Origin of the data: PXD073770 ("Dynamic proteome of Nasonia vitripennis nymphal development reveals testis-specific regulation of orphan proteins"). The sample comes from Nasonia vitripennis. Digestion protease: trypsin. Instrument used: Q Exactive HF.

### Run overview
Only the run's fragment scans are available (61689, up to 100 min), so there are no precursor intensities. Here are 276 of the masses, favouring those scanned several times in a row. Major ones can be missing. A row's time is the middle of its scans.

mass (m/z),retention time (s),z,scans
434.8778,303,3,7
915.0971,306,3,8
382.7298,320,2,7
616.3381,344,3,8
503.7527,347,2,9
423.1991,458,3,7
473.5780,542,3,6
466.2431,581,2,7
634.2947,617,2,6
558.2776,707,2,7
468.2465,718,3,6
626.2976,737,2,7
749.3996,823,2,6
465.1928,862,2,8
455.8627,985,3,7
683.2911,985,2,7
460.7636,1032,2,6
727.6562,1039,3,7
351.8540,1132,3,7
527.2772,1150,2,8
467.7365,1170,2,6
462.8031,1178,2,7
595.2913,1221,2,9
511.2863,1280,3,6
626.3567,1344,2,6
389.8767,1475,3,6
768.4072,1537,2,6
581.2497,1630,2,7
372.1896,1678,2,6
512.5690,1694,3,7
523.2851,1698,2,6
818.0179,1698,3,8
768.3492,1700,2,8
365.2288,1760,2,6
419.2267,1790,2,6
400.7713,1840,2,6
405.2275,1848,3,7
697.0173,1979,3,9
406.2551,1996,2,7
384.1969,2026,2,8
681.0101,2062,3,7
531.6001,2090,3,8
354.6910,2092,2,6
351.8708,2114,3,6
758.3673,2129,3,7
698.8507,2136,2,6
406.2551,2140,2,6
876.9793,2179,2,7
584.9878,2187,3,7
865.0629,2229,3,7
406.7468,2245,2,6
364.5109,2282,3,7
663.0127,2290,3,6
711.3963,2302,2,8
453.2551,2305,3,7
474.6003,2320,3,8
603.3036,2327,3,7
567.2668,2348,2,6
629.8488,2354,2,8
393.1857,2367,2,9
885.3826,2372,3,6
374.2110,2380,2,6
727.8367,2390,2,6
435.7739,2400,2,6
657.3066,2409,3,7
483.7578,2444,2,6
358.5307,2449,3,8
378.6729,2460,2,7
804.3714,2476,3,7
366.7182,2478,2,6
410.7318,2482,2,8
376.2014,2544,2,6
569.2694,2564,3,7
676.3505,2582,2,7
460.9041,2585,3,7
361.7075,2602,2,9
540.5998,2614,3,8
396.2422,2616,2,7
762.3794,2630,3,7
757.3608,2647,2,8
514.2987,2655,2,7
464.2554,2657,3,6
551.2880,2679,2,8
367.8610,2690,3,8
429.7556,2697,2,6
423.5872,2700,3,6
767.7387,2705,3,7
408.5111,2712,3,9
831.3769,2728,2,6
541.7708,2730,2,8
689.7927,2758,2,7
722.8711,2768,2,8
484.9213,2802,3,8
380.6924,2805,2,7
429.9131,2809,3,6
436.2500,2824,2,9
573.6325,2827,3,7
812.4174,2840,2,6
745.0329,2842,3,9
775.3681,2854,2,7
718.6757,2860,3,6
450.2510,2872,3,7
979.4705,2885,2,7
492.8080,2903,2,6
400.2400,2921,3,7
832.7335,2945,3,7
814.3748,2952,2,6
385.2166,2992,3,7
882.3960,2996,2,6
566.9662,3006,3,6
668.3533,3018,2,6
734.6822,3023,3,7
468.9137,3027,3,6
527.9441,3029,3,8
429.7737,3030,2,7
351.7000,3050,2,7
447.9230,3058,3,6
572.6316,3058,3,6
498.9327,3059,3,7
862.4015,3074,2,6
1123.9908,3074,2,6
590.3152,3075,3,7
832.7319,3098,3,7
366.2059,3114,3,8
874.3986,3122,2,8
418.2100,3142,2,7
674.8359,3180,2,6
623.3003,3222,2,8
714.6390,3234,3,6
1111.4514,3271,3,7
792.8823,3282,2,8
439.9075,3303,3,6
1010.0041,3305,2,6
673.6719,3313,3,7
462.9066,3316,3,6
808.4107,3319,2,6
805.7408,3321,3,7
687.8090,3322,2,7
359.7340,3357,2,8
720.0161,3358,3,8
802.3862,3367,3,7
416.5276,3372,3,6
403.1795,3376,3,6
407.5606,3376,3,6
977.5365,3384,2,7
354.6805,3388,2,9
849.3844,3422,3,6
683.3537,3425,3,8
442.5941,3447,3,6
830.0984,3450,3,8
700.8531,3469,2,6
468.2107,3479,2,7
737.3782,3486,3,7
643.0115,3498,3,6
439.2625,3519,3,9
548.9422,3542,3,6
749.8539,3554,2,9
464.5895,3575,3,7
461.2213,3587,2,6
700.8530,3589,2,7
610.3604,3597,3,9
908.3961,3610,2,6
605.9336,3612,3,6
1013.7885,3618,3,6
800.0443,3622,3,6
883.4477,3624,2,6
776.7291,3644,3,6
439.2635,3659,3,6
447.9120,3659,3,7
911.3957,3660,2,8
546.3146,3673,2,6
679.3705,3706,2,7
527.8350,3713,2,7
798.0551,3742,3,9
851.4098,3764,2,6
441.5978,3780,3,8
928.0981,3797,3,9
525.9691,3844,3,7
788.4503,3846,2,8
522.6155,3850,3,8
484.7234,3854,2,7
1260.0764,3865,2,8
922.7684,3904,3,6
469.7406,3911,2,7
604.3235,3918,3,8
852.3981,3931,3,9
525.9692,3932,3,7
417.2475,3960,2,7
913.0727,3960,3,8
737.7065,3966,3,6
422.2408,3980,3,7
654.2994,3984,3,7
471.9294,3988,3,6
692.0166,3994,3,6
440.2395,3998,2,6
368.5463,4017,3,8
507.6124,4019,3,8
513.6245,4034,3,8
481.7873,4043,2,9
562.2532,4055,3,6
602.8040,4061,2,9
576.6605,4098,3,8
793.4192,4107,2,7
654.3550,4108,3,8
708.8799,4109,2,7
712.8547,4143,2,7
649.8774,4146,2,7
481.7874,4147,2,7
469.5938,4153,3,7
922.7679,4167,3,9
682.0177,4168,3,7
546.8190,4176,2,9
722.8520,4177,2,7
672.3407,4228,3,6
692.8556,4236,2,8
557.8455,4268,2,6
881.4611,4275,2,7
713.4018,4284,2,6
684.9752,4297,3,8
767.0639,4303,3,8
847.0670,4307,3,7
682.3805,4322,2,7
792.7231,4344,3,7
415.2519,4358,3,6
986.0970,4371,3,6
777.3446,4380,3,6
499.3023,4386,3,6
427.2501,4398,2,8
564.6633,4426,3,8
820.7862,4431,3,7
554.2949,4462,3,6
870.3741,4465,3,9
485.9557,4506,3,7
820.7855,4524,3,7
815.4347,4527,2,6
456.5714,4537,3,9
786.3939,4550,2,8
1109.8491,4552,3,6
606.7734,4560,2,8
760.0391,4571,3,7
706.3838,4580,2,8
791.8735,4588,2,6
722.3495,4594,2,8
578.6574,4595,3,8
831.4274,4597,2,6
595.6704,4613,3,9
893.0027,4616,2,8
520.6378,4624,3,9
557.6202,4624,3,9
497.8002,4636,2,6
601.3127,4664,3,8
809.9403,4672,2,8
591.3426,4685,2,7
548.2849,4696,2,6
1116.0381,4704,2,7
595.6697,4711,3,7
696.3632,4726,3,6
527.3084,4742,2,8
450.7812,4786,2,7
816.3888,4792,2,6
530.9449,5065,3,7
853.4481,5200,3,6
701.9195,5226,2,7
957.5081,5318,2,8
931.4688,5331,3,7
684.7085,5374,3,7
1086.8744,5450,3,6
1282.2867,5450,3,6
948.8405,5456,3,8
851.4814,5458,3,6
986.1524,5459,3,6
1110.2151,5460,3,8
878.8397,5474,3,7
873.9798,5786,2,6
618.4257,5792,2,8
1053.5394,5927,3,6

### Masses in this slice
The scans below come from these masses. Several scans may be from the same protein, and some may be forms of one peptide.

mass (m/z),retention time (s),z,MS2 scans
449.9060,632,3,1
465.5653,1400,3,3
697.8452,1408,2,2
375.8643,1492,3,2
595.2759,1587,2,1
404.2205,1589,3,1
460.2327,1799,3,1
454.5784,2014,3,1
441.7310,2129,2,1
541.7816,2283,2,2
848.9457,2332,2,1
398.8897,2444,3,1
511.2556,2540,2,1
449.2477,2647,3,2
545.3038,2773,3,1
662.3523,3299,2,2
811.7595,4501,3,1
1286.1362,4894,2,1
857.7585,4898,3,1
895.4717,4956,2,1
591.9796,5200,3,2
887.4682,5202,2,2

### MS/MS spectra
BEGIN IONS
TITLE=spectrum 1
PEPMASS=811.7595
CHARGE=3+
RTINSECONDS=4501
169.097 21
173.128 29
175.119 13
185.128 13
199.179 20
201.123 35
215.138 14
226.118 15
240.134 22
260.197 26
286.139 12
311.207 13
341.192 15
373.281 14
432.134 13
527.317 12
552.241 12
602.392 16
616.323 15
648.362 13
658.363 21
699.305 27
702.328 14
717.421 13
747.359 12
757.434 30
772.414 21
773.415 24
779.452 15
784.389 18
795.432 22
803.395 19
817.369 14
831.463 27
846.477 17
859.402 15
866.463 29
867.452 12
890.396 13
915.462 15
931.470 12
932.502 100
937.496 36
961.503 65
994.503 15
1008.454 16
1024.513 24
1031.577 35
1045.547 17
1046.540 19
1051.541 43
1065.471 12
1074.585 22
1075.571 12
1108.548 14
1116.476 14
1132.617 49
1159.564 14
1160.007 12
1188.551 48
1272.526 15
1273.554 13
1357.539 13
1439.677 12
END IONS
Assigned peaks: 260.197 y2; 286.139 b3; 373.281 y3; 527.317 b5; 602.392 y6; 658.363 b6; 717.421 y7; 757.434 b7; 831.463 y8; 915.462 y9-NH3; 932.502 y9; 1031.577 y10; 1074.585 y21++; 1132.617 y11; 1188.551 b12
Top hit: GLDKLMVSGDGDITVTNDGATILK [0.99]

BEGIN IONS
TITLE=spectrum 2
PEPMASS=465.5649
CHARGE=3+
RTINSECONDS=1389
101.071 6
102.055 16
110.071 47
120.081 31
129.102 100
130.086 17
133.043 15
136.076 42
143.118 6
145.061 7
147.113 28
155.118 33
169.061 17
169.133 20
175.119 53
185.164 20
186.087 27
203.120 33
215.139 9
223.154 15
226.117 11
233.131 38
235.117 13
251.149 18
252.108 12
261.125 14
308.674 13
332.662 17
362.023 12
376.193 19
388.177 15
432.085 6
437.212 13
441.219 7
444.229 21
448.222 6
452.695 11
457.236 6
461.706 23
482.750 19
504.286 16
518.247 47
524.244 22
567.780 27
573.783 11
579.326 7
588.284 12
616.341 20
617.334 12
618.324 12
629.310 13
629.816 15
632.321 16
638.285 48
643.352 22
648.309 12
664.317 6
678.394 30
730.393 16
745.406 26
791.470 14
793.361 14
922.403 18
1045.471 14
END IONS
Assigned peaks: 102.055 E immonium; 133.043 C(cam) immonium; 175.119 y1; 233.131 a2; 261.125 b2; 332.662 y5++; 376.193 y3; 388.177 y6-H2O++; 444.229 parent-CH4SO+++; 452.695 y7-H2O++; 461.706 y7++; 504.286 y4; 518.247 y8++; 567.780 y9++; 664.317 y5; 793.361 y6; 922.403 y7
Top hit: M[Oxidation]LVIEEC[Carbamidomethyl]KNSR [0.99]

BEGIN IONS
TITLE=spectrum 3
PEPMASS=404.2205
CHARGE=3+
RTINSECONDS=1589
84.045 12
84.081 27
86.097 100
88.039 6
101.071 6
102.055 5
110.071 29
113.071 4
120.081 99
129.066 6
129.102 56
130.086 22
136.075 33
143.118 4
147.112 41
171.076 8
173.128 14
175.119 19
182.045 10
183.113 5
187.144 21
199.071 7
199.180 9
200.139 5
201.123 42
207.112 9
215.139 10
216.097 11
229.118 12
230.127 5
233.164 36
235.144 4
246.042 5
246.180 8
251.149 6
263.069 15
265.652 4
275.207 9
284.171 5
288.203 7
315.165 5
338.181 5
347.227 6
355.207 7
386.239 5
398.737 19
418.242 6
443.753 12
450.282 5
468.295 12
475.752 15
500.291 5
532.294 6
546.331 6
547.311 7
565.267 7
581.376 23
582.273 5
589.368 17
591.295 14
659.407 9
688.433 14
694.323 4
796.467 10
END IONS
Assigned peaks: 84.045 Q-NH3 immonium; 84.081 K-NH3 immonium; 86.097 L/I immonium; 88.039 D immonium; 101.071 Q immonium; 120.081 F immonium; 129.102 y1-H2O; 130.086 y1-NH3; 147.112 y1; 233.164 a2; 275.207 y2; 315.165 internal VSQ; 386.239 y7-CH4SO++; 418.242 y7++; 443.753 y8-CH4SO++; 475.752 y8++; 500.291 y9-CH4SO++; 532.294 y9++; 589.368 y5; 688.433 y6
Top hit: FIDM[Oxidation]VSQVKK [0.99]

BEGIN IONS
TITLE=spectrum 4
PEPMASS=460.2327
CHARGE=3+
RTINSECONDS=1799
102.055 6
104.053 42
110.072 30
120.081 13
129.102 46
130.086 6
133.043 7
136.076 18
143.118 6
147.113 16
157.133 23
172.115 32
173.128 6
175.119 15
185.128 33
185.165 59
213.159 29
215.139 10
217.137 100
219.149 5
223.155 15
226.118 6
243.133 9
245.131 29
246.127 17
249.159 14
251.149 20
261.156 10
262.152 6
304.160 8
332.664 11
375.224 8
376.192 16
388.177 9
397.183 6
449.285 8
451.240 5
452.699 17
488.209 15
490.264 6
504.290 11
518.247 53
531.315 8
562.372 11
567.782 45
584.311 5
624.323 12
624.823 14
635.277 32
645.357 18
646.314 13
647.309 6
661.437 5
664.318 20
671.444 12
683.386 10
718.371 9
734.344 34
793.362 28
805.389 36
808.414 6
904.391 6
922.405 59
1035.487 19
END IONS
Compared with scan 2, the neutral mass is about 16.00 Da lighter. Shared peaks include scan 2's y3, y4, y5, y5++, y6, y7, y8++ and y9++. Shifted by that mass: scan 2's b2 to 245.131.
Assigned peaks: 102.055 E immonium; 104.053 M immonium; 133.043 C(cam) immonium; 175.119 y1; 185.165 internal LV-CO; 213.159 internal LV; 215.139 internal IE-CO; 217.137 a2; 243.133 internal IE; 245.131 b2; 262.152 y2; 332.664 y5++; 376.192 y3; 388.177 y6-H2O++; 397.183 y6++; 452.699 y7-H2O++; 504.290 y4; 518.247 y8++; 567.782 y9++; 624.323 y10++; 624.823 y10++ 13C; 646.314 y5-H2O; 664.318 y5; 793.362 y6; 904.391 y7-H2O; 922.405 y7; 1035.487 y8
Top hit: MLVIEEC[Carbamidomethyl]KNSR [0.99]

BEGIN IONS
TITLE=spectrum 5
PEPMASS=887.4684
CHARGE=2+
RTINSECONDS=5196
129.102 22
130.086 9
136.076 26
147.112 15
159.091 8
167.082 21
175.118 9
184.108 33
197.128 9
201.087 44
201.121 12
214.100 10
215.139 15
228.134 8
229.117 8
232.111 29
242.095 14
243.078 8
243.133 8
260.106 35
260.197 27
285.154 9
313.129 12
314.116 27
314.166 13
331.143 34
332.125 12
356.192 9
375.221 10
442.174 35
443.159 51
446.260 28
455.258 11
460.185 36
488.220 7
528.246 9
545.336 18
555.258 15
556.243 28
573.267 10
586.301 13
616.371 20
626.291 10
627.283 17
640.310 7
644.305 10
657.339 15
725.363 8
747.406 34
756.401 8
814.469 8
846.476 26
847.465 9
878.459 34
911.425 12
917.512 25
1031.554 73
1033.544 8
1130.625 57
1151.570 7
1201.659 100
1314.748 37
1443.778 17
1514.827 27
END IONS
Assigned peaks: 129.102 y1-H2O; 130.086 y1-NH3; 147.112 y1; 201.087 internal AE; 215.139 internal EI-CO; 229.117 internal DL; 232.111 a2; 242.095 b2-H2O; 243.078 b2-NH3; 243.133 internal EI; 260.106 b2; 260.197 y2; 285.154 internal AVN; 313.129 b3-H2O; 314.116 b3-NH3; 331.143 b3; 332.125 internal MAE; 356.192 internal AVNA; 375.221 y3; 442.174 b4-H2O; 443.159 b4-NH3; 446.260 y4; 460.185 b4; 555.258 b5-H2O; 556.243 b5-NH3; 573.267 b5; 616.371 y6; 626.291 b6-H2O; 627.283 b6-NH3; 644.305 b6; 725.363 b7-H2O; 747.406 y7; 846.476 y8; 878.459 parent-H2O++; 911.425 b9-NH3; 917.512 y9; 1031.554 y10; 1130.625 y11; 1201.659 y12; 1314.748 y13; 1443.778 y14; 1514.827 y15
Top hit: QMAEIAVNAVMAVADLK [0.99]

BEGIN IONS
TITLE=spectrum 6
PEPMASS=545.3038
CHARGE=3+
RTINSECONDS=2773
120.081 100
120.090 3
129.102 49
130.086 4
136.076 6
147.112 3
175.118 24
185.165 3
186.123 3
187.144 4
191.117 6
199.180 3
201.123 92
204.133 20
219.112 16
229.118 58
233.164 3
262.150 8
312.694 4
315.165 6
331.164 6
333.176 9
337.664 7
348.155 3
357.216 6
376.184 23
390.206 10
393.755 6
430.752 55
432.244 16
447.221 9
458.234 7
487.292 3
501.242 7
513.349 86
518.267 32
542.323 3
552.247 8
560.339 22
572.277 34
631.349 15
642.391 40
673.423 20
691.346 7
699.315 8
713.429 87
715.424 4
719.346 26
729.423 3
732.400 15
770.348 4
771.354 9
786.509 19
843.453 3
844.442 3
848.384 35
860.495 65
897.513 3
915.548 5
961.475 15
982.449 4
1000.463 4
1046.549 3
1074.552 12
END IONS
Assigned peaks: 120.081 F immonium; 129.102 y1-H2O; 130.086 y1-NH3; 147.112 y1; 186.123 y2-H2O; 204.133 y2; 315.165 y3-H2O; 333.176 y3; 393.755 y7++; 432.244 y4; 458.234 b4; 542.323 y5-H2O; 560.339 y5; 572.277 b5; 673.423 y6; 691.346 a6; 719.346 b6; 786.509 y7; 848.384 b7; 915.548 y8; 961.475 b8; 1074.552 b9
Top hit: SRDVNFELIKVEGK [0.99]
Further peaks fit a co-eluting peptide: KYEMFAQTLQQSR [z=3] - 175.118 y1; 262.150 y2; 390.206 y3; 518.267 y4; 552.247 b4; 631.349 y5; 699.315 b5; 732.400 y6; 770.348 b6

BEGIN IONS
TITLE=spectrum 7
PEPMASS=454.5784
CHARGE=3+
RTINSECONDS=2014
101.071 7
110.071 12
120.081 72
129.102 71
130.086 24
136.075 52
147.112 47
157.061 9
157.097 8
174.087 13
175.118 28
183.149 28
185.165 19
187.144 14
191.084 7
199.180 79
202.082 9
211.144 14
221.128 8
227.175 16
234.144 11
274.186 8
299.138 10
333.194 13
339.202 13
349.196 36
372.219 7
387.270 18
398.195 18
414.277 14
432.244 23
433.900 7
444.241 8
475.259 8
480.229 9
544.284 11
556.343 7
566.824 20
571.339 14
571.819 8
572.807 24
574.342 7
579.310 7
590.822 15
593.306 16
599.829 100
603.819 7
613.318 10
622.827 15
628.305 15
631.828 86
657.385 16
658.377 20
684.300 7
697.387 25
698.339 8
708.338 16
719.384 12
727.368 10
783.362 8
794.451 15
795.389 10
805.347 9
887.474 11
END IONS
Assigned peaks: 129.102 a2; 157.097 b2; 175.118 y1; 274.186 y2; 387.270 y3; 599.829 y11-CH4SO++; 622.827 y11-H2O++; 631.828 y11++; 727.368 b7
Top hit: VGGRLEDTM[Oxidation]LVR [0.99]

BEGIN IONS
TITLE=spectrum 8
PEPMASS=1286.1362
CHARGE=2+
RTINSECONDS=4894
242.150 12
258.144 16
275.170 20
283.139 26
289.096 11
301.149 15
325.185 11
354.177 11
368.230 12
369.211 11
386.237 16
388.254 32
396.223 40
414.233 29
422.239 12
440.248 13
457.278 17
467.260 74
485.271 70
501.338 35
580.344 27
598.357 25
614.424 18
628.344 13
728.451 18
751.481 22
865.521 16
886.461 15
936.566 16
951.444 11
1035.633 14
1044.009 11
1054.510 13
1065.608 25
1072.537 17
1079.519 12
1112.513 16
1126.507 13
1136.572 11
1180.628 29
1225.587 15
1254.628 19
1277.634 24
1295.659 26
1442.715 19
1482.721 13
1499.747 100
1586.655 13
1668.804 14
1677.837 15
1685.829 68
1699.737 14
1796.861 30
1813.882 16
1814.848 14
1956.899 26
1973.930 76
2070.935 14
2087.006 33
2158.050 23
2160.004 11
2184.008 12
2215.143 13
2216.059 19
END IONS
Assigned peaks: 242.150 internal LQ; 258.144 y2-NH3; 275.170 y2; 283.139 b4-H2O; 289.096 internal C[Carbamidomethyl]Q; 301.149 b4; 386.237 a5; 388.254 y3; 396.223 b5-H2O; 414.233 b5; 457.278 a6; 467.260 b6-H2O; 485.271 b6; 501.338 y4; 580.344 b7-H2O; 598.357 b7; 614.424 y5; 751.481 y6; 865.521 y7; 886.461 b9; 936.566 y8; 1044.009 y17++; 1054.510 b10-H2O; 1065.608 y9; 1072.537 b10; 1079.519 y18++; 1112.513 b11-NH3; 1180.628 y10; 1277.634 parent-NH3++; 1295.659 y11; 1442.715 y12; 1482.721 y13-NH3; 1499.747 y13; 1668.804 y14-NH3; 1685.829 y14; 1796.861 y15-NH3; 1813.882 y15; 1956.899 y16-NH3; 1973.930 y16; 2070.935 b19; 2087.006 y17; 2158.050 y18; 2184.008 b20
Top hit: AGATLAIC[Carbamidomethyl]QWGFDDEANHLLLQK [0.99]

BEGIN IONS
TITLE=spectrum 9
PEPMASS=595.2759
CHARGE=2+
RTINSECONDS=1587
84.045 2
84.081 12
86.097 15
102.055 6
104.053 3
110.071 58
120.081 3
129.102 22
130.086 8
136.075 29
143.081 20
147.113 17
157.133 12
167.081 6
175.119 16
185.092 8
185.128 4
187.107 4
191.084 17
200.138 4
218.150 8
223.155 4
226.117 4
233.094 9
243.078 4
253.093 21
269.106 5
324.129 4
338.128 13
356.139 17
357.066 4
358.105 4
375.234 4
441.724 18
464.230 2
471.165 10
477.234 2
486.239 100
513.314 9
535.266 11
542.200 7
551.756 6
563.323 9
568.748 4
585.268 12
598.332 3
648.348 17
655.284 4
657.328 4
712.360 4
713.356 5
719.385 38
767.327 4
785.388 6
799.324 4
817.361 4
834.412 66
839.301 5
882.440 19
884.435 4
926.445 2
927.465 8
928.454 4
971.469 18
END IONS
Assigned peaks: 86.097 L/I immonium; 104.053 M immonium; 110.071 H immonium; 157.133 internal AL-CO; 175.119 y1; 185.128 internal AL; 191.084 a2; 253.093 internal HD; 269.106 internal MH; 324.129 internal HDA; 338.128 b3-H2O; 356.139 b3; 375.234 y3; 471.165 b4; 477.234 y8-H2O++; 486.239 y8++; 535.266 y4; 542.200 b5; 551.756 y9++; 648.348 y5; 655.284 b6; 719.385 y6; 834.412 y7; 971.469 y8
Top hit: SMHDALC[Carbamidomethyl]TVR [0.99]

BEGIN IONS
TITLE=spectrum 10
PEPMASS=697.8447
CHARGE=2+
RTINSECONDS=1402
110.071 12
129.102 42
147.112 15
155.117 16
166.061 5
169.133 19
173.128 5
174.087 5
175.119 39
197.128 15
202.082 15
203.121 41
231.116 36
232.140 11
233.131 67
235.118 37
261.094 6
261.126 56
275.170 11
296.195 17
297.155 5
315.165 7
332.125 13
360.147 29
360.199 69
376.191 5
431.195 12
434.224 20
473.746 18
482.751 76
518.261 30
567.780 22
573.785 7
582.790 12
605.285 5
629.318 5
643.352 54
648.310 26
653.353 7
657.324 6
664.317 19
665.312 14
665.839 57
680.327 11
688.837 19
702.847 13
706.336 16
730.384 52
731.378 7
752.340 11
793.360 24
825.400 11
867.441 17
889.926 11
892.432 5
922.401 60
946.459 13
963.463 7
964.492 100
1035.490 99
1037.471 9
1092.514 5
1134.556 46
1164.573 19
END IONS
Same neutral mass as scan 2, at another charge and at about the same time. Shared peaks include scan 2's b2, y1, y3, y5, y6, y7 and y9++.
Assigned peaks: 175.119 y1; 197.128 b2-CH4SO; 233.131 a2; 261.126 b2; 296.195 b3-CH4SO; 360.199 b3; 376.191 y3; 567.780 y9++; 664.317 y5; 665.839 parent-CH4SO++; 688.837 parent-H2O++; 793.360 y6; 922.401 y7; 1035.490 y8; 1134.556 y9
Top hit: M[Oxidation]LVIEEC[Carbamidomethyl]KNSR [0.95]
Further peaks fit a co-eluting peptide: VMEAPHSPQSVGR [z=2] - 231.116 b2; 232.140 y2; 431.195 b4; 643.352 y6; 730.384 y7; 752.340 b7; 867.441 y8; 964.492 y9; 1164.573 y11

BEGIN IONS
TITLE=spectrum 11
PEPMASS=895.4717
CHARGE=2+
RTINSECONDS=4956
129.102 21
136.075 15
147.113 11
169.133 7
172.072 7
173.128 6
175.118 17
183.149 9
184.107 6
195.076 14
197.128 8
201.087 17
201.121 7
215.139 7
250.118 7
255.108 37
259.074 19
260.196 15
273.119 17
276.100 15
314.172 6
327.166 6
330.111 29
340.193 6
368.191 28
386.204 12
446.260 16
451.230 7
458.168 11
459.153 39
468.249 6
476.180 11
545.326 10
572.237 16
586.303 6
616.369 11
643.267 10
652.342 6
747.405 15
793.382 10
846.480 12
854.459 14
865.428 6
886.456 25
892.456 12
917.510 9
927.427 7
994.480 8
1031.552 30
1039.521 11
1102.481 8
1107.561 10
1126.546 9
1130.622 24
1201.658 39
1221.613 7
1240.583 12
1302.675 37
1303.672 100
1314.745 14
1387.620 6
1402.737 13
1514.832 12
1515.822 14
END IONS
Relative to scan 5, this peptide measures about 16.01 Da heavier. The peaks in common include scan 5's y7, y8, y9, y10, y11, y12, y13 and y15. Shifted by that mass: that scan's b4 to 476.180.
Assigned peaks: 129.102 y1-H2O; 147.113 y1; 201.087 internal AE; 259.074 b2-NH3; 260.196 y2; 276.100 b2; 314.172 internal AEI; 330.111 b3-NH3; 446.260 y4; 458.168 b4-H2O; 459.153 b4-NH3; 476.180 b4; 545.326 y5; 572.237 b5-NH3; 616.369 y6; 747.405 y7; 846.480 y8; 886.456 parent-H2O++; 917.510 y9; 927.427 b9-NH3; 1031.552 y10; 1130.622 y11; 1201.658 y12; 1314.745 y13; 1514.832 y15; 1515.822 y15 13C
Top hit: QM[Oxidation]AEIAVNAVMAVADLK [0.90]

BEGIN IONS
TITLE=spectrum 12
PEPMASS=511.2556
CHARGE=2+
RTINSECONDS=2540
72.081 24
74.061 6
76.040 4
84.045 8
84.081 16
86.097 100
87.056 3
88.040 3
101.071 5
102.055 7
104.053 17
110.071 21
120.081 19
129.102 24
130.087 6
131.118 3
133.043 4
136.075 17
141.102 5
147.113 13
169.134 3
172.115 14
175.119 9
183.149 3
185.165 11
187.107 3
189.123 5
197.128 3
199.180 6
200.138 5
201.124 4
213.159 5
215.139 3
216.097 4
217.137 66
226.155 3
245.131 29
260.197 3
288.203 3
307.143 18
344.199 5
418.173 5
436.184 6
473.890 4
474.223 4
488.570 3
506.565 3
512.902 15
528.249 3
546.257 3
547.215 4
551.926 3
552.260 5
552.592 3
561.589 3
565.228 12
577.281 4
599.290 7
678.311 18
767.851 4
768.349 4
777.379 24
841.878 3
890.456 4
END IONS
Against scan 4, the neutral mass is about 357.18 Da lighter. Shared peaks include scan 4's b2. Shifted by that mass: scan 4's y4 to 147.113 (y1 here), y5 to 307.143 (y2 here), y6 to 436.184 (y3 here), y7 to 565.228 (y4 here), y8 to 678.311 (y5 here).
Assigned peaks: 72.081 V immonium; 84.045 E-H2O immonium; 84.081 K-NH3 immonium; 86.097 L/I immonium; 102.055 E immonium; 104.053 M immonium; 129.102 y1-H2O; 130.087 y1-NH3; 133.043 C(cam) immonium; 147.113 y1; 185.165 internal LV-CO; 213.159 internal LV; 217.137 a2; 245.131 b2; 307.143 y2; 344.199 b3; 418.173 y3-H2O; 436.184 y3; 547.215 y4-H2O; 565.228 y4; 678.311 y5; 777.379 y6; 890.456 y7
Top hit: MLVIEEC[Carbamidomethyl]K [0.99]

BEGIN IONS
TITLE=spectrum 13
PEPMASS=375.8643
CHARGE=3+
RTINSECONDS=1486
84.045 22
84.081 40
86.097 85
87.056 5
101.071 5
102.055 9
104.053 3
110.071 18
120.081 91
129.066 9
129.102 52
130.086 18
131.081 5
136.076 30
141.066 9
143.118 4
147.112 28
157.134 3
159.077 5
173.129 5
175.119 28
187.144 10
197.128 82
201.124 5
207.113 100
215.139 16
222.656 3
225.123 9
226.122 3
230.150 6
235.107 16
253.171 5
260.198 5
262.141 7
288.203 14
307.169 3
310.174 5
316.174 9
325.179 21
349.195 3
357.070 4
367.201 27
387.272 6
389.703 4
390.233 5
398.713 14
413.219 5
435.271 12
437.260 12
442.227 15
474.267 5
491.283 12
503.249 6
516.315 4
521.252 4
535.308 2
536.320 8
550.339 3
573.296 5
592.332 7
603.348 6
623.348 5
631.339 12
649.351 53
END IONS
Assigned peaks: 84.045 E-H2O immonium; 84.081 K-NH3 immonium; 86.097 L/I immonium; 102.055 a1; 120.081 F immonium; 129.102 y1-H2O; 130.086 y1-NH3; 131.081 internal GT-CO; 141.066 internal GT-H2O; 147.112 y1; 159.077 internal GT; 173.129 internal LS-CO; 201.124 internal LS; 207.113 internal SF-CO; 215.139 a2; 225.123 b2-H2O; 230.150 internal TK; 235.107 internal SF; 262.141 y2; 316.174 y6-H2O++; 325.179 y6++; 389.703 y7-H2O++; 390.233 y3; 398.713 y7++; 442.227 y8++; 491.283 y4; 592.332 y5; 631.339 y6-H2O; 649.351 y6
Top hit: ELSFGTTKDK [0.99]

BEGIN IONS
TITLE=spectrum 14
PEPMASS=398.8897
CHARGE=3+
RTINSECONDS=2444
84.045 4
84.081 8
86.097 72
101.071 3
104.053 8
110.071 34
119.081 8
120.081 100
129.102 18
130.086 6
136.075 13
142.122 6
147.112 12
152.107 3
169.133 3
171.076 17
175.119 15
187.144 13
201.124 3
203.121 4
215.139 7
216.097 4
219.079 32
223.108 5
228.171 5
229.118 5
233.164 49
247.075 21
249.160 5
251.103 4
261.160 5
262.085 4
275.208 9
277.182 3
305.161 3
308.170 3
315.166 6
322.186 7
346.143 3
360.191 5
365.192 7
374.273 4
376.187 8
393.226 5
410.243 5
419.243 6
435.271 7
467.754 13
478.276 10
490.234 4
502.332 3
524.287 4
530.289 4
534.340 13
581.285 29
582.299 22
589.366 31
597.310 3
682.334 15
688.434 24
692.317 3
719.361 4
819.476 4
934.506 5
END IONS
Compared with scan 3, this peptide measures about 15.99 Da lighter. Recurring here: that scan's y1, y2, y5 and y6. Moved by the same mass, divided by the ion's charge: that scan's y7++ to 410.243, y8++ to 467.754.
Assigned peaks: 84.045 Q-NH3 immonium; 84.081 K-NH3 immonium; 86.097 L/I immonium; 101.071 Q immonium; 104.053 M immonium; 120.081 F immonium; 129.102 y1-H2O; 130.086 y1-NH3; 147.112 y1; 201.124 internal ID-CO; 216.097 internal SQ; 219.079 internal DM-CO; 228.171 internal VK; 229.118 internal ID; 233.164 a2; 247.075 internal DM; 261.160 b2; 275.208 y2; 315.166 internal VSQ; 346.143 internal DMV; 374.273 y3; 376.187 b3; 410.243 y7++; 467.754 y8++; 502.332 y4; 589.366 y5; 688.434 y6; 819.476 y7; 934.506 y8
Top hit: FIDMVSQVKK [0.99]

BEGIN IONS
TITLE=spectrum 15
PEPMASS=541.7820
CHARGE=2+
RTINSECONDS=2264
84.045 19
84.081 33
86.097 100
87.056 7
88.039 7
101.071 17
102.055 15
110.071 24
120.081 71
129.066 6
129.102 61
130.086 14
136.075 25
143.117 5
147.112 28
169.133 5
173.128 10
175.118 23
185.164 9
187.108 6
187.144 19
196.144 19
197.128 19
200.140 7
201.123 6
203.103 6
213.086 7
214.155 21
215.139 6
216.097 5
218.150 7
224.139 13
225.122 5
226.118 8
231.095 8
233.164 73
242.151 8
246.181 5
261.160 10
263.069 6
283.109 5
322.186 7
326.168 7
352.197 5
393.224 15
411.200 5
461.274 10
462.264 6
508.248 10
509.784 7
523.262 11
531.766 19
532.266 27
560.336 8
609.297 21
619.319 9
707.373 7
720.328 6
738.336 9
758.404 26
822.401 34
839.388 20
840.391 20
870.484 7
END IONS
Relative to scan 3, the neutral mass is about 128.09 Da lighter. Shared peaks include that scan's y1. Moved by the same mass: that scan's y5 to 461.274 (y4 here), y6 to 560.336 (y5 here).
Assigned peaks: 84.045 Q-NH3 immonium; 84.081 K-NH3 immonium; 86.097 L/I immonium; 88.039 D immonium; 101.071 Q immonium; 120.081 F immonium; 129.102 y1-H2O; 130.086 y1-NH3; 147.112 y1; 233.164 a2; 246.181 y2; 261.160 b2; 461.274 y4; 509.784 parent-CH4SO++; 560.336 y5; 707.373 y6; 758.404 y7-CH4SO; 822.401 y7
Top hit: FIDM[Oxidation]VSQVK [0.99]

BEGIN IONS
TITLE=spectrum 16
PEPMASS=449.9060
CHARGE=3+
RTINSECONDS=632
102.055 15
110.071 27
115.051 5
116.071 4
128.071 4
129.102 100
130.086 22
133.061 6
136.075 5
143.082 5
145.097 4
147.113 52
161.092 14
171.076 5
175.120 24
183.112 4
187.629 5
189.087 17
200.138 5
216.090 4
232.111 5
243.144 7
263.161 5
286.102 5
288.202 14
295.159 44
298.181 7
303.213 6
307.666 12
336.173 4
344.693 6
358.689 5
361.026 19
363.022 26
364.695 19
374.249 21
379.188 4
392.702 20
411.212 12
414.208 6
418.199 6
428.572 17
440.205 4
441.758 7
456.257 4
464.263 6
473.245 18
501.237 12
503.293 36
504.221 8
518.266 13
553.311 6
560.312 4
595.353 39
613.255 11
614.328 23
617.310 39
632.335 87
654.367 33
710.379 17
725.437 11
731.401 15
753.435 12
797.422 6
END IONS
Assigned peaks: 102.055 E immonium; 115.051 b2; 175.120 y1; 187.629 y3++; 243.144 y4-H2O++; 303.213 y2; 307.666 y5-H2O++; 358.689 b7++; 374.249 y3; 414.208 b8-H2O++; 428.572 parent-CH4SO+++; 503.293 y4; 504.221 b5; 553.311 b6-CH4SO; 560.312 y9++; 614.328 y5-H2O; 617.310 b6; 632.335 y5; 731.401 y6
Top hit: GGNKM[Oxidation]IVEEAKR [0.99]

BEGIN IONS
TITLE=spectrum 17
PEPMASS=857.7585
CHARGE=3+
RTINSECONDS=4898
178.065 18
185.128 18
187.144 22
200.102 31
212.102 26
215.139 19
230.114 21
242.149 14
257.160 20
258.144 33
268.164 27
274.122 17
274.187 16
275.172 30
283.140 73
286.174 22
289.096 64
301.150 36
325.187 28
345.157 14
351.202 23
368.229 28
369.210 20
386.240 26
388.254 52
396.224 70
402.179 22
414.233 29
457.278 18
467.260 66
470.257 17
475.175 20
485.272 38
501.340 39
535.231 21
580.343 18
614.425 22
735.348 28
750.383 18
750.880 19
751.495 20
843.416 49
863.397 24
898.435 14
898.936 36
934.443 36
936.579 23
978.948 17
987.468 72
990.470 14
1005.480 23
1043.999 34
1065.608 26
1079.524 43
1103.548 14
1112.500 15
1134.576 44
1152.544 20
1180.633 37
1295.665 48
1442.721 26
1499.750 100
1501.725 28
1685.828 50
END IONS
The same neutral mass as scan 8, at another charge and at about the same time. Shared peaks include that scan's y9, y10, y11, y12, y13, y14, y17++ and y18++.
Assigned peaks: 185.128 internal LA; 187.144 internal TL-CO; 200.102 b3; 212.102 internal GAT-H2O; 215.139 internal TL; 230.114 internal GAT; 242.149 internal LQ; 257.160 y2-H2O; 258.144 y2-NH3; 268.164 internal ATL-H2O; 274.122 internal IC[Carbamidomethyl]; 275.172 y2; 283.140 b4-H2O; 286.174 internal ATL; 289.096 internal C[Carbamidomethyl]Q; 301.150 b4; 345.157 internal AIC[Carbamidomethyl]; 386.240 a5; 388.254 y3; 396.224 b5-H2O; 402.179 internal IC[Carbamidomethyl]Q; 414.233 b5; 457.278 a6; 467.260 b6-H2O; 475.175 internal C[Carbamidomethyl]QW; 485.272 b6; 501.340 y4; 580.343 b7-H2O; 614.425 y5; 750.383 y13++; 750.880 y13++ 13C; 751.495 y6; 843.416 y14++; 898.435 y15-H2O++; 898.936 y15-NH3++; 936.579 y8; 978.948 y16-NH3++; 987.468 y16++; 1043.999 y17++; 1065.608 y9; 1079.524 y18++; 1112.500 b11-NH3; 1180.633 y10; 1295.665 y11; 1442.721 y12; 1499.750 y13; 1685.828 y14
Top hit: AGATLAIC[Carbamidomethyl]QWGFDDEANHLLLQK [0.99]
Further peaks fit a co-eluting peptide: KEEVDLFELNEAFAAQSIAC[Carbamidomethyl]ER [z=3] - 535.231 y4; 735.348 y6; 934.443 y8; 1005.480 y9; 1152.544 y10

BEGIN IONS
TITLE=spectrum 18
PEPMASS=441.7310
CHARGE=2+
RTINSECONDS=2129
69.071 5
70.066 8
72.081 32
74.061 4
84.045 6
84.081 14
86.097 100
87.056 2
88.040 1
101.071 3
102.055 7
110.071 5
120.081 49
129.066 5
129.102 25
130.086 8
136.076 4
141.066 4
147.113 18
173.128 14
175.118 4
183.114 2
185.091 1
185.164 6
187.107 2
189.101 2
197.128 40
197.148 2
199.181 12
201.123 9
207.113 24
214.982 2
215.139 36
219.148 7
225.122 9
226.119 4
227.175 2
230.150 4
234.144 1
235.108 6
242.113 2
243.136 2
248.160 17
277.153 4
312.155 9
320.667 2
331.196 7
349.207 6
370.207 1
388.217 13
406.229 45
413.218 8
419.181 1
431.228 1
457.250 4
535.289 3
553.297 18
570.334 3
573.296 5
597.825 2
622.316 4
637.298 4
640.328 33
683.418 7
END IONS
Compared with scan 13, the neutral mass is about 243.12 Da lighter. Recurring here: that scan's y1. Moved by the same mass, divided by the ion's charge: that scan's y4 to 248.160 (y2 here), y5 to 349.207 (y3 here), y6 to 406.229 (y4 here), y7++ to 277.153 (y5++ here), y8++ to 320.667 (y6++ here).
Assigned peaks: 74.061 T immonium; 84.045 E-H2O immonium; 84.081 K-NH3 immonium; 86.097 L/I immonium; 102.055 a1; 120.081 F immonium; 129.102 y1-H2O; 130.086 y1-NH3; 147.113 y1; 173.128 internal LS-CO; 183.114 internal LS-H2O; 201.123 internal LS; 207.113 internal SF-CO; 215.139 a2; 225.122 b2-H2O; 230.150 y2-H2O; 235.108 internal SF; 243.136 b2; 248.160 y2; 277.153 y5++; 312.155 b3-H2O; 320.667 y6++; 331.196 y3-H2O; 349.207 y3; 388.217 y4-H2O; 406.229 y4; 535.289 y5-H2O; 553.297 y5; 622.316 y6-H2O; 640.328 y6
Top hit: ELSFGTTK [0.99]

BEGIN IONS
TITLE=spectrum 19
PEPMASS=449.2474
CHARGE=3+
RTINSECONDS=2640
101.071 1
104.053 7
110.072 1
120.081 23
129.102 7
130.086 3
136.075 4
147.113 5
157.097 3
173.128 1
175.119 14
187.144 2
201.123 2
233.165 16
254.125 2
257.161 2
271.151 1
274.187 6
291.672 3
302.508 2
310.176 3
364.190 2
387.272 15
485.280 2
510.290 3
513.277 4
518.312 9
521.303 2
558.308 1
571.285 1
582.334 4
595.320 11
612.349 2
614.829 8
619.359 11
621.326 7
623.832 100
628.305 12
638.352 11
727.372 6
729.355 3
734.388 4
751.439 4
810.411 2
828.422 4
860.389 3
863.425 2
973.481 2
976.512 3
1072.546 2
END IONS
Relative to scan 7, this peptide measures about 15.99 Da lighter. Shared peaks include that scan's b2, b7, y1, y2 and y3. Shifted by that mass, divided by the ion's charge: that scan's y11++ to 623.832.
Assigned peaks: 104.053 M immonium; 129.102 a2; 157.097 b2; 175.119 y1; 257.161 y2-NH3; 271.151 internal GGR; 274.187 y2; 364.190 b7++; 387.272 y3; 518.312 y4; 595.320 y10++; 612.349 b6; 614.829 y11-H2O++; 619.359 y5; 623.832 y11++; 727.372 b7; 734.388 y6; 810.411 b8-H2O; 828.422 b8; 863.425 y7; 976.512 y8; 1072.546 b10
Top hit: VGGRLEDTMLVR [0.99]

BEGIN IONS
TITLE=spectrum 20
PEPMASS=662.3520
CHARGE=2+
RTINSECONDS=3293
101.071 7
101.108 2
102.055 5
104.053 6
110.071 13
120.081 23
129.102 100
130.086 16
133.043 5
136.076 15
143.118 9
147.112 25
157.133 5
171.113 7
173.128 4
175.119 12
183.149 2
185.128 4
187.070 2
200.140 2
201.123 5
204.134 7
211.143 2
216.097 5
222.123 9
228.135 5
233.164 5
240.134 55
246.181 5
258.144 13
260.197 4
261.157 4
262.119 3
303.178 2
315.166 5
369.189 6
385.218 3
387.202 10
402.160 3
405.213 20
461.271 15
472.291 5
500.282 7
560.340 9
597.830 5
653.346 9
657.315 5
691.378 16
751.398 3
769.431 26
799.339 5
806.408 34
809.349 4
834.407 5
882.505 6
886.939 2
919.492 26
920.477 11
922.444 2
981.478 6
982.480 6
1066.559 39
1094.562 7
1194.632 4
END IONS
Relative to scan 15, this peptide measures about 241.14 Da heavier. The peaks in common include that scan's y1, y2, y4 and y5.
Assigned peaks: 101.071 Q immonium; 101.108 K immonium; 102.055 a1; 104.053 M immonium; 120.081 F immonium; 129.102 y1-H2O; 130.086 y1-NH3; 147.112 y1; 200.140 internal QV-CO; 216.097 internal SQ; 228.135 internal QV; 233.164 internal FI-CO; 240.134 b2-H2O; 246.181 y2; 258.144 b2; 261.157 internal FI; 315.166 internal VSQ; 387.202 b3-H2O; 405.213 b3; 461.271 y4; 500.282 b4-H2O; 560.340 y5; 597.830 y10++; 653.346 parent-H2O++; 691.378 y6; 806.408 y7; 919.492 y8; 1066.559 y9
Top hit: EKFIDMVSQVK [0.99]

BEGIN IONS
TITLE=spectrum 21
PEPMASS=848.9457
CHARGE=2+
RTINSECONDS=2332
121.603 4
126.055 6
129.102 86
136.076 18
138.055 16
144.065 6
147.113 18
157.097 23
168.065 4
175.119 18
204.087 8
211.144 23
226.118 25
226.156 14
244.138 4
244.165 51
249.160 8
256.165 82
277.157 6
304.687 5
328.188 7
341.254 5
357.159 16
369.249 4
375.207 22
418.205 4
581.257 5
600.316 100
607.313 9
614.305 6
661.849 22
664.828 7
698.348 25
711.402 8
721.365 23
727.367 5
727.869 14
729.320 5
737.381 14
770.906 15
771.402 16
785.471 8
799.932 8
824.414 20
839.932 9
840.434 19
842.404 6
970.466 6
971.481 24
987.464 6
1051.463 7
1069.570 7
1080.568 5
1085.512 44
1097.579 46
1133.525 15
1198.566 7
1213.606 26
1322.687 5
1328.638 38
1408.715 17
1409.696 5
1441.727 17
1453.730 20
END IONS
Assigned peaks: 129.102 a2; 147.113 y1; 157.097 b2; 226.118 internal PQ; 226.156 y2-H2O; 244.165 y2; 256.165 b3; 328.188 internal VID; 341.254 a4; 357.159 internal PQM; 369.249 b4; 375.207 y3; 600.316 y5; 607.313 y10++; 661.849 b12++; 664.828 y11++; 721.365 y12++; 727.367 b13++; 737.381 y6; 770.906 y13++; 771.402 y13++ 13C; 824.414 y7; 839.932 parent-H2O++; 840.434 parent-NH3++; 971.481 y8; 1080.568 b10-NH3; 1085.512 y9; 1097.579 b10; 1213.606 y10; 1322.687 b12; 1328.638 y11; 1441.727 y12; 1453.730 b13
Top hit: GVVIDKNFSHPQMPK [0.99]

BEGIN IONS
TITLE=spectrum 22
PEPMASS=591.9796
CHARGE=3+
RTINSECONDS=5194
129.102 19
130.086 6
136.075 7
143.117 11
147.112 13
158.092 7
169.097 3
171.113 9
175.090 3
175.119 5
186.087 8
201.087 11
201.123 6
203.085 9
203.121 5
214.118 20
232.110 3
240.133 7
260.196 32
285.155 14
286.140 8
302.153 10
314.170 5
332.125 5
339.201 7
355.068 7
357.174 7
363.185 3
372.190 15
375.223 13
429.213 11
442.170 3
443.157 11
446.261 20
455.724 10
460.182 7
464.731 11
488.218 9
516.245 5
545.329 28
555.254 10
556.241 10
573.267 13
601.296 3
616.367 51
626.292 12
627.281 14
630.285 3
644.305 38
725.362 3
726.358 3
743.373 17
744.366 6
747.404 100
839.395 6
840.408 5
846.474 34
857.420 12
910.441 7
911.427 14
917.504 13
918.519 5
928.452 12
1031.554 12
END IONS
Same neutral mass as scan 5, in a different charge state and at about the same time. The peaks in common include scan 5's y2, y3, y4, y6, y7, y8, y9 and y10.
Assigned peaks: 129.102 y1-H2O; 130.086 y1-NH3; 143.117 internal AV-CO; 147.112 y1; 158.092 internal NA-CO; 171.113 internal AV; 175.090 internal MA-CO; 186.087 internal NA; 201.087 internal AE; 203.085 internal MA; 214.118 internal VN; 232.110 a2; 260.196 y2; 285.155 internal AVN; 286.140 internal VAD; 302.153 internal AVM; 314.170 internal AEI; 332.125 internal MAE; 357.174 internal AVAD; 375.223 y3; 442.170 b4-H2O; 443.157 b4-NH3; 446.261 y4; 460.182 b4; 545.329 y5; 555.254 b5-H2O; 556.241 b5-NH3; 573.267 b5; 616.367 y6; 626.292 b6-H2O; 627.281 b6-NH3; 644.305 b6; 725.362 b7-H2O; 743.373 b7; 747.404 y7; 846.474 y8; 857.420 b8; 910.441 b9-H2O; 911.427 b9-NH3; 917.504 y9; 928.452 b9; 1031.554 y10
Top hit: QMAEIAVNAVMAVADLK [0.99]

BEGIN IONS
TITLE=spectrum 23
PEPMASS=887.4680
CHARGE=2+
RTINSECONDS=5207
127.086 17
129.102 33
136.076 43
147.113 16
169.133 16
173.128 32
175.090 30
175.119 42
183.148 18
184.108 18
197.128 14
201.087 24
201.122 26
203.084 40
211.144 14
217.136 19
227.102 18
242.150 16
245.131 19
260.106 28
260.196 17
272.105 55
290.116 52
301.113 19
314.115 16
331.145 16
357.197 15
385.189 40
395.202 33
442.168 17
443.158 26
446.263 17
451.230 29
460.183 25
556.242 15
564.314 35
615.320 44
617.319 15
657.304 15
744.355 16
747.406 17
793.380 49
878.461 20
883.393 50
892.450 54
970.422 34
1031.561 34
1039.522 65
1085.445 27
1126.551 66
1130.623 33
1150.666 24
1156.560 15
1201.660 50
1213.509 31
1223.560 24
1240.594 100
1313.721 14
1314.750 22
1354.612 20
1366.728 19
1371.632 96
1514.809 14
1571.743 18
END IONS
Same precursor as scan 5 and at about the same time. Recurring here: scan 5's y2, y4, y7, y10, y11, y12, y13 and y15.
Assigned peaks: 129.102 y1-H2O; 147.113 y1; 242.150 internal AVA; 260.106 b2; 260.196 y2; 314.115 b3-NH3; 331.145 b3; 442.168 b4-H2O; 443.158 b4-NH3; 446.263 y4; 460.183 b4; 556.242 b5-NH3; 747.406 y7; 878.461 parent-H2O++; 1031.561 y10; 1130.623 y11; 1201.660 y12; 1314.750 y13; 1514.809 y15
Top hit: QMAEIAVNAVMAVADLK [0.99]
Further peaks fit a co-eluting peptide: AMSIMNSFVNDIFER [z=2] - 175.119 y1; 203.084 b2; 290.116 b3; 451.230 y3; 564.314 y4; 793.380 y6; 892.450 y7; 1039.522 y8; 1126.551 y9; 1240.594 y10; 1371.632 y11; 1571.743 y13

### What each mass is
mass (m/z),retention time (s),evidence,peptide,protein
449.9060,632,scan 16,GGNKM[Oxidation]IVEEAKR,T-complex protein 1 subunit epsilon (A0A7M7G6V9)
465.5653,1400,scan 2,M[Oxidation]LVIEEC[Carbamidomethyl]KNSR,T-complex protein 1 subunit epsilon (A0A7M7G6V9)
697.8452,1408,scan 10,M[Oxidation]LVIEEC[Carbamidomethyl]KNSR,T-complex protein 1 subunit epsilon (A0A7M7G6V9)
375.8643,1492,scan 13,ELSFGTTKDK,T-complex protein 1 subunit epsilon (A0A7M7G6V9)
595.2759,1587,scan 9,SMHDALC[Carbamidomethyl]TVR,T-complex protein 1 subunit epsilon (A0A7M7G6V9)
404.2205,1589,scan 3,FIDM[Oxidation]VSQVKK,T-complex protein 1 subunit epsilon (A0A7M7G6V9)
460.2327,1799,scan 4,MLVIEEC[Carbamidomethyl]KNSR,T-complex protein 1 subunit epsilon (A0A7M7G6V9)
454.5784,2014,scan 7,VGGRLEDTM[Oxidation]LVR,T-complex protein 1 subunit epsilon (A0A7M7G6V9)
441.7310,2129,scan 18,ELSFGTTK,T-complex protein 1 subunit epsilon (A0A7M7G6V9)
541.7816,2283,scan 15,FIDM[Oxidation]VSQVK,T-complex protein 1 subunit epsilon (A0A7M7G6V9)
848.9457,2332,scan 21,GVVIDKNFSHPQMPK,T-complex protein 1 subunit epsilon (A0A7M7G6V9)
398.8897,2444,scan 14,FIDMVSQVKK,T-complex protein 1 subunit epsilon (A0A7M7G6V9)
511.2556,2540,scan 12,MLVIEEC[Carbamidomethyl]K,T-complex protein 1 subunit epsilon (A0A7M7G6V9)
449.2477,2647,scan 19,VGGRLEDTMLVR,T-complex protein 1 subunit epsilon (A0A7M7G6V9)
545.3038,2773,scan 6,SRDVNFELIKVEGK,T-complex protein 1 subunit epsilon (A0A7M7G6V9)
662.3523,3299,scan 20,EKFIDMVSQVK,T-complex protein 1 subunit epsilon (A0A7M7G6V9)
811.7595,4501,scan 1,GLDKLMVSGDGDITVTNDGATILK,T-complex protein 1 subunit epsilon (A0A7M7G6V9)
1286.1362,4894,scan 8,AGATLAIC[Carbamidomethyl]QWGFDDEANHLLLQK,T-complex protein 1 subunit epsilon (A0A7M7G6V9)
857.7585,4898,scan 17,AGATLAIC[Carbamidomethyl]QWGFDDEANHLLLQK,T-complex protein 1 subunit epsilon (A0A7M7G6V9)
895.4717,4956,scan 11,QM[Oxidation]AEIAVNAVMAVADLK,T-complex protein 1 subunit epsilon (A0A7M7G6V9)
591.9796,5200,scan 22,QMAEIAVNAVMAVADLK,T-complex protein 1 subunit epsilon (A0A7M7G6V9)
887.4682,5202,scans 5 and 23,QMAEIAVNAVMAVADLK,T-complex protein 1 subunit epsilon (A0A7M7G6V9)

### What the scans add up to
- Scans 1, 2, 3, 4, 5, 6, 7, 8, 9, 10, 11, 12, 13, 14, 15, 16, 17, 18, 19, 20, 21, 22 and 23: 15 peptides of T-complex protein 1 subunit epsilon (100115898, A0A7M7G6V9). These scans cover residues 57-80, 185-242, 284-318, 362-382 and 390-411 of its 542 residues.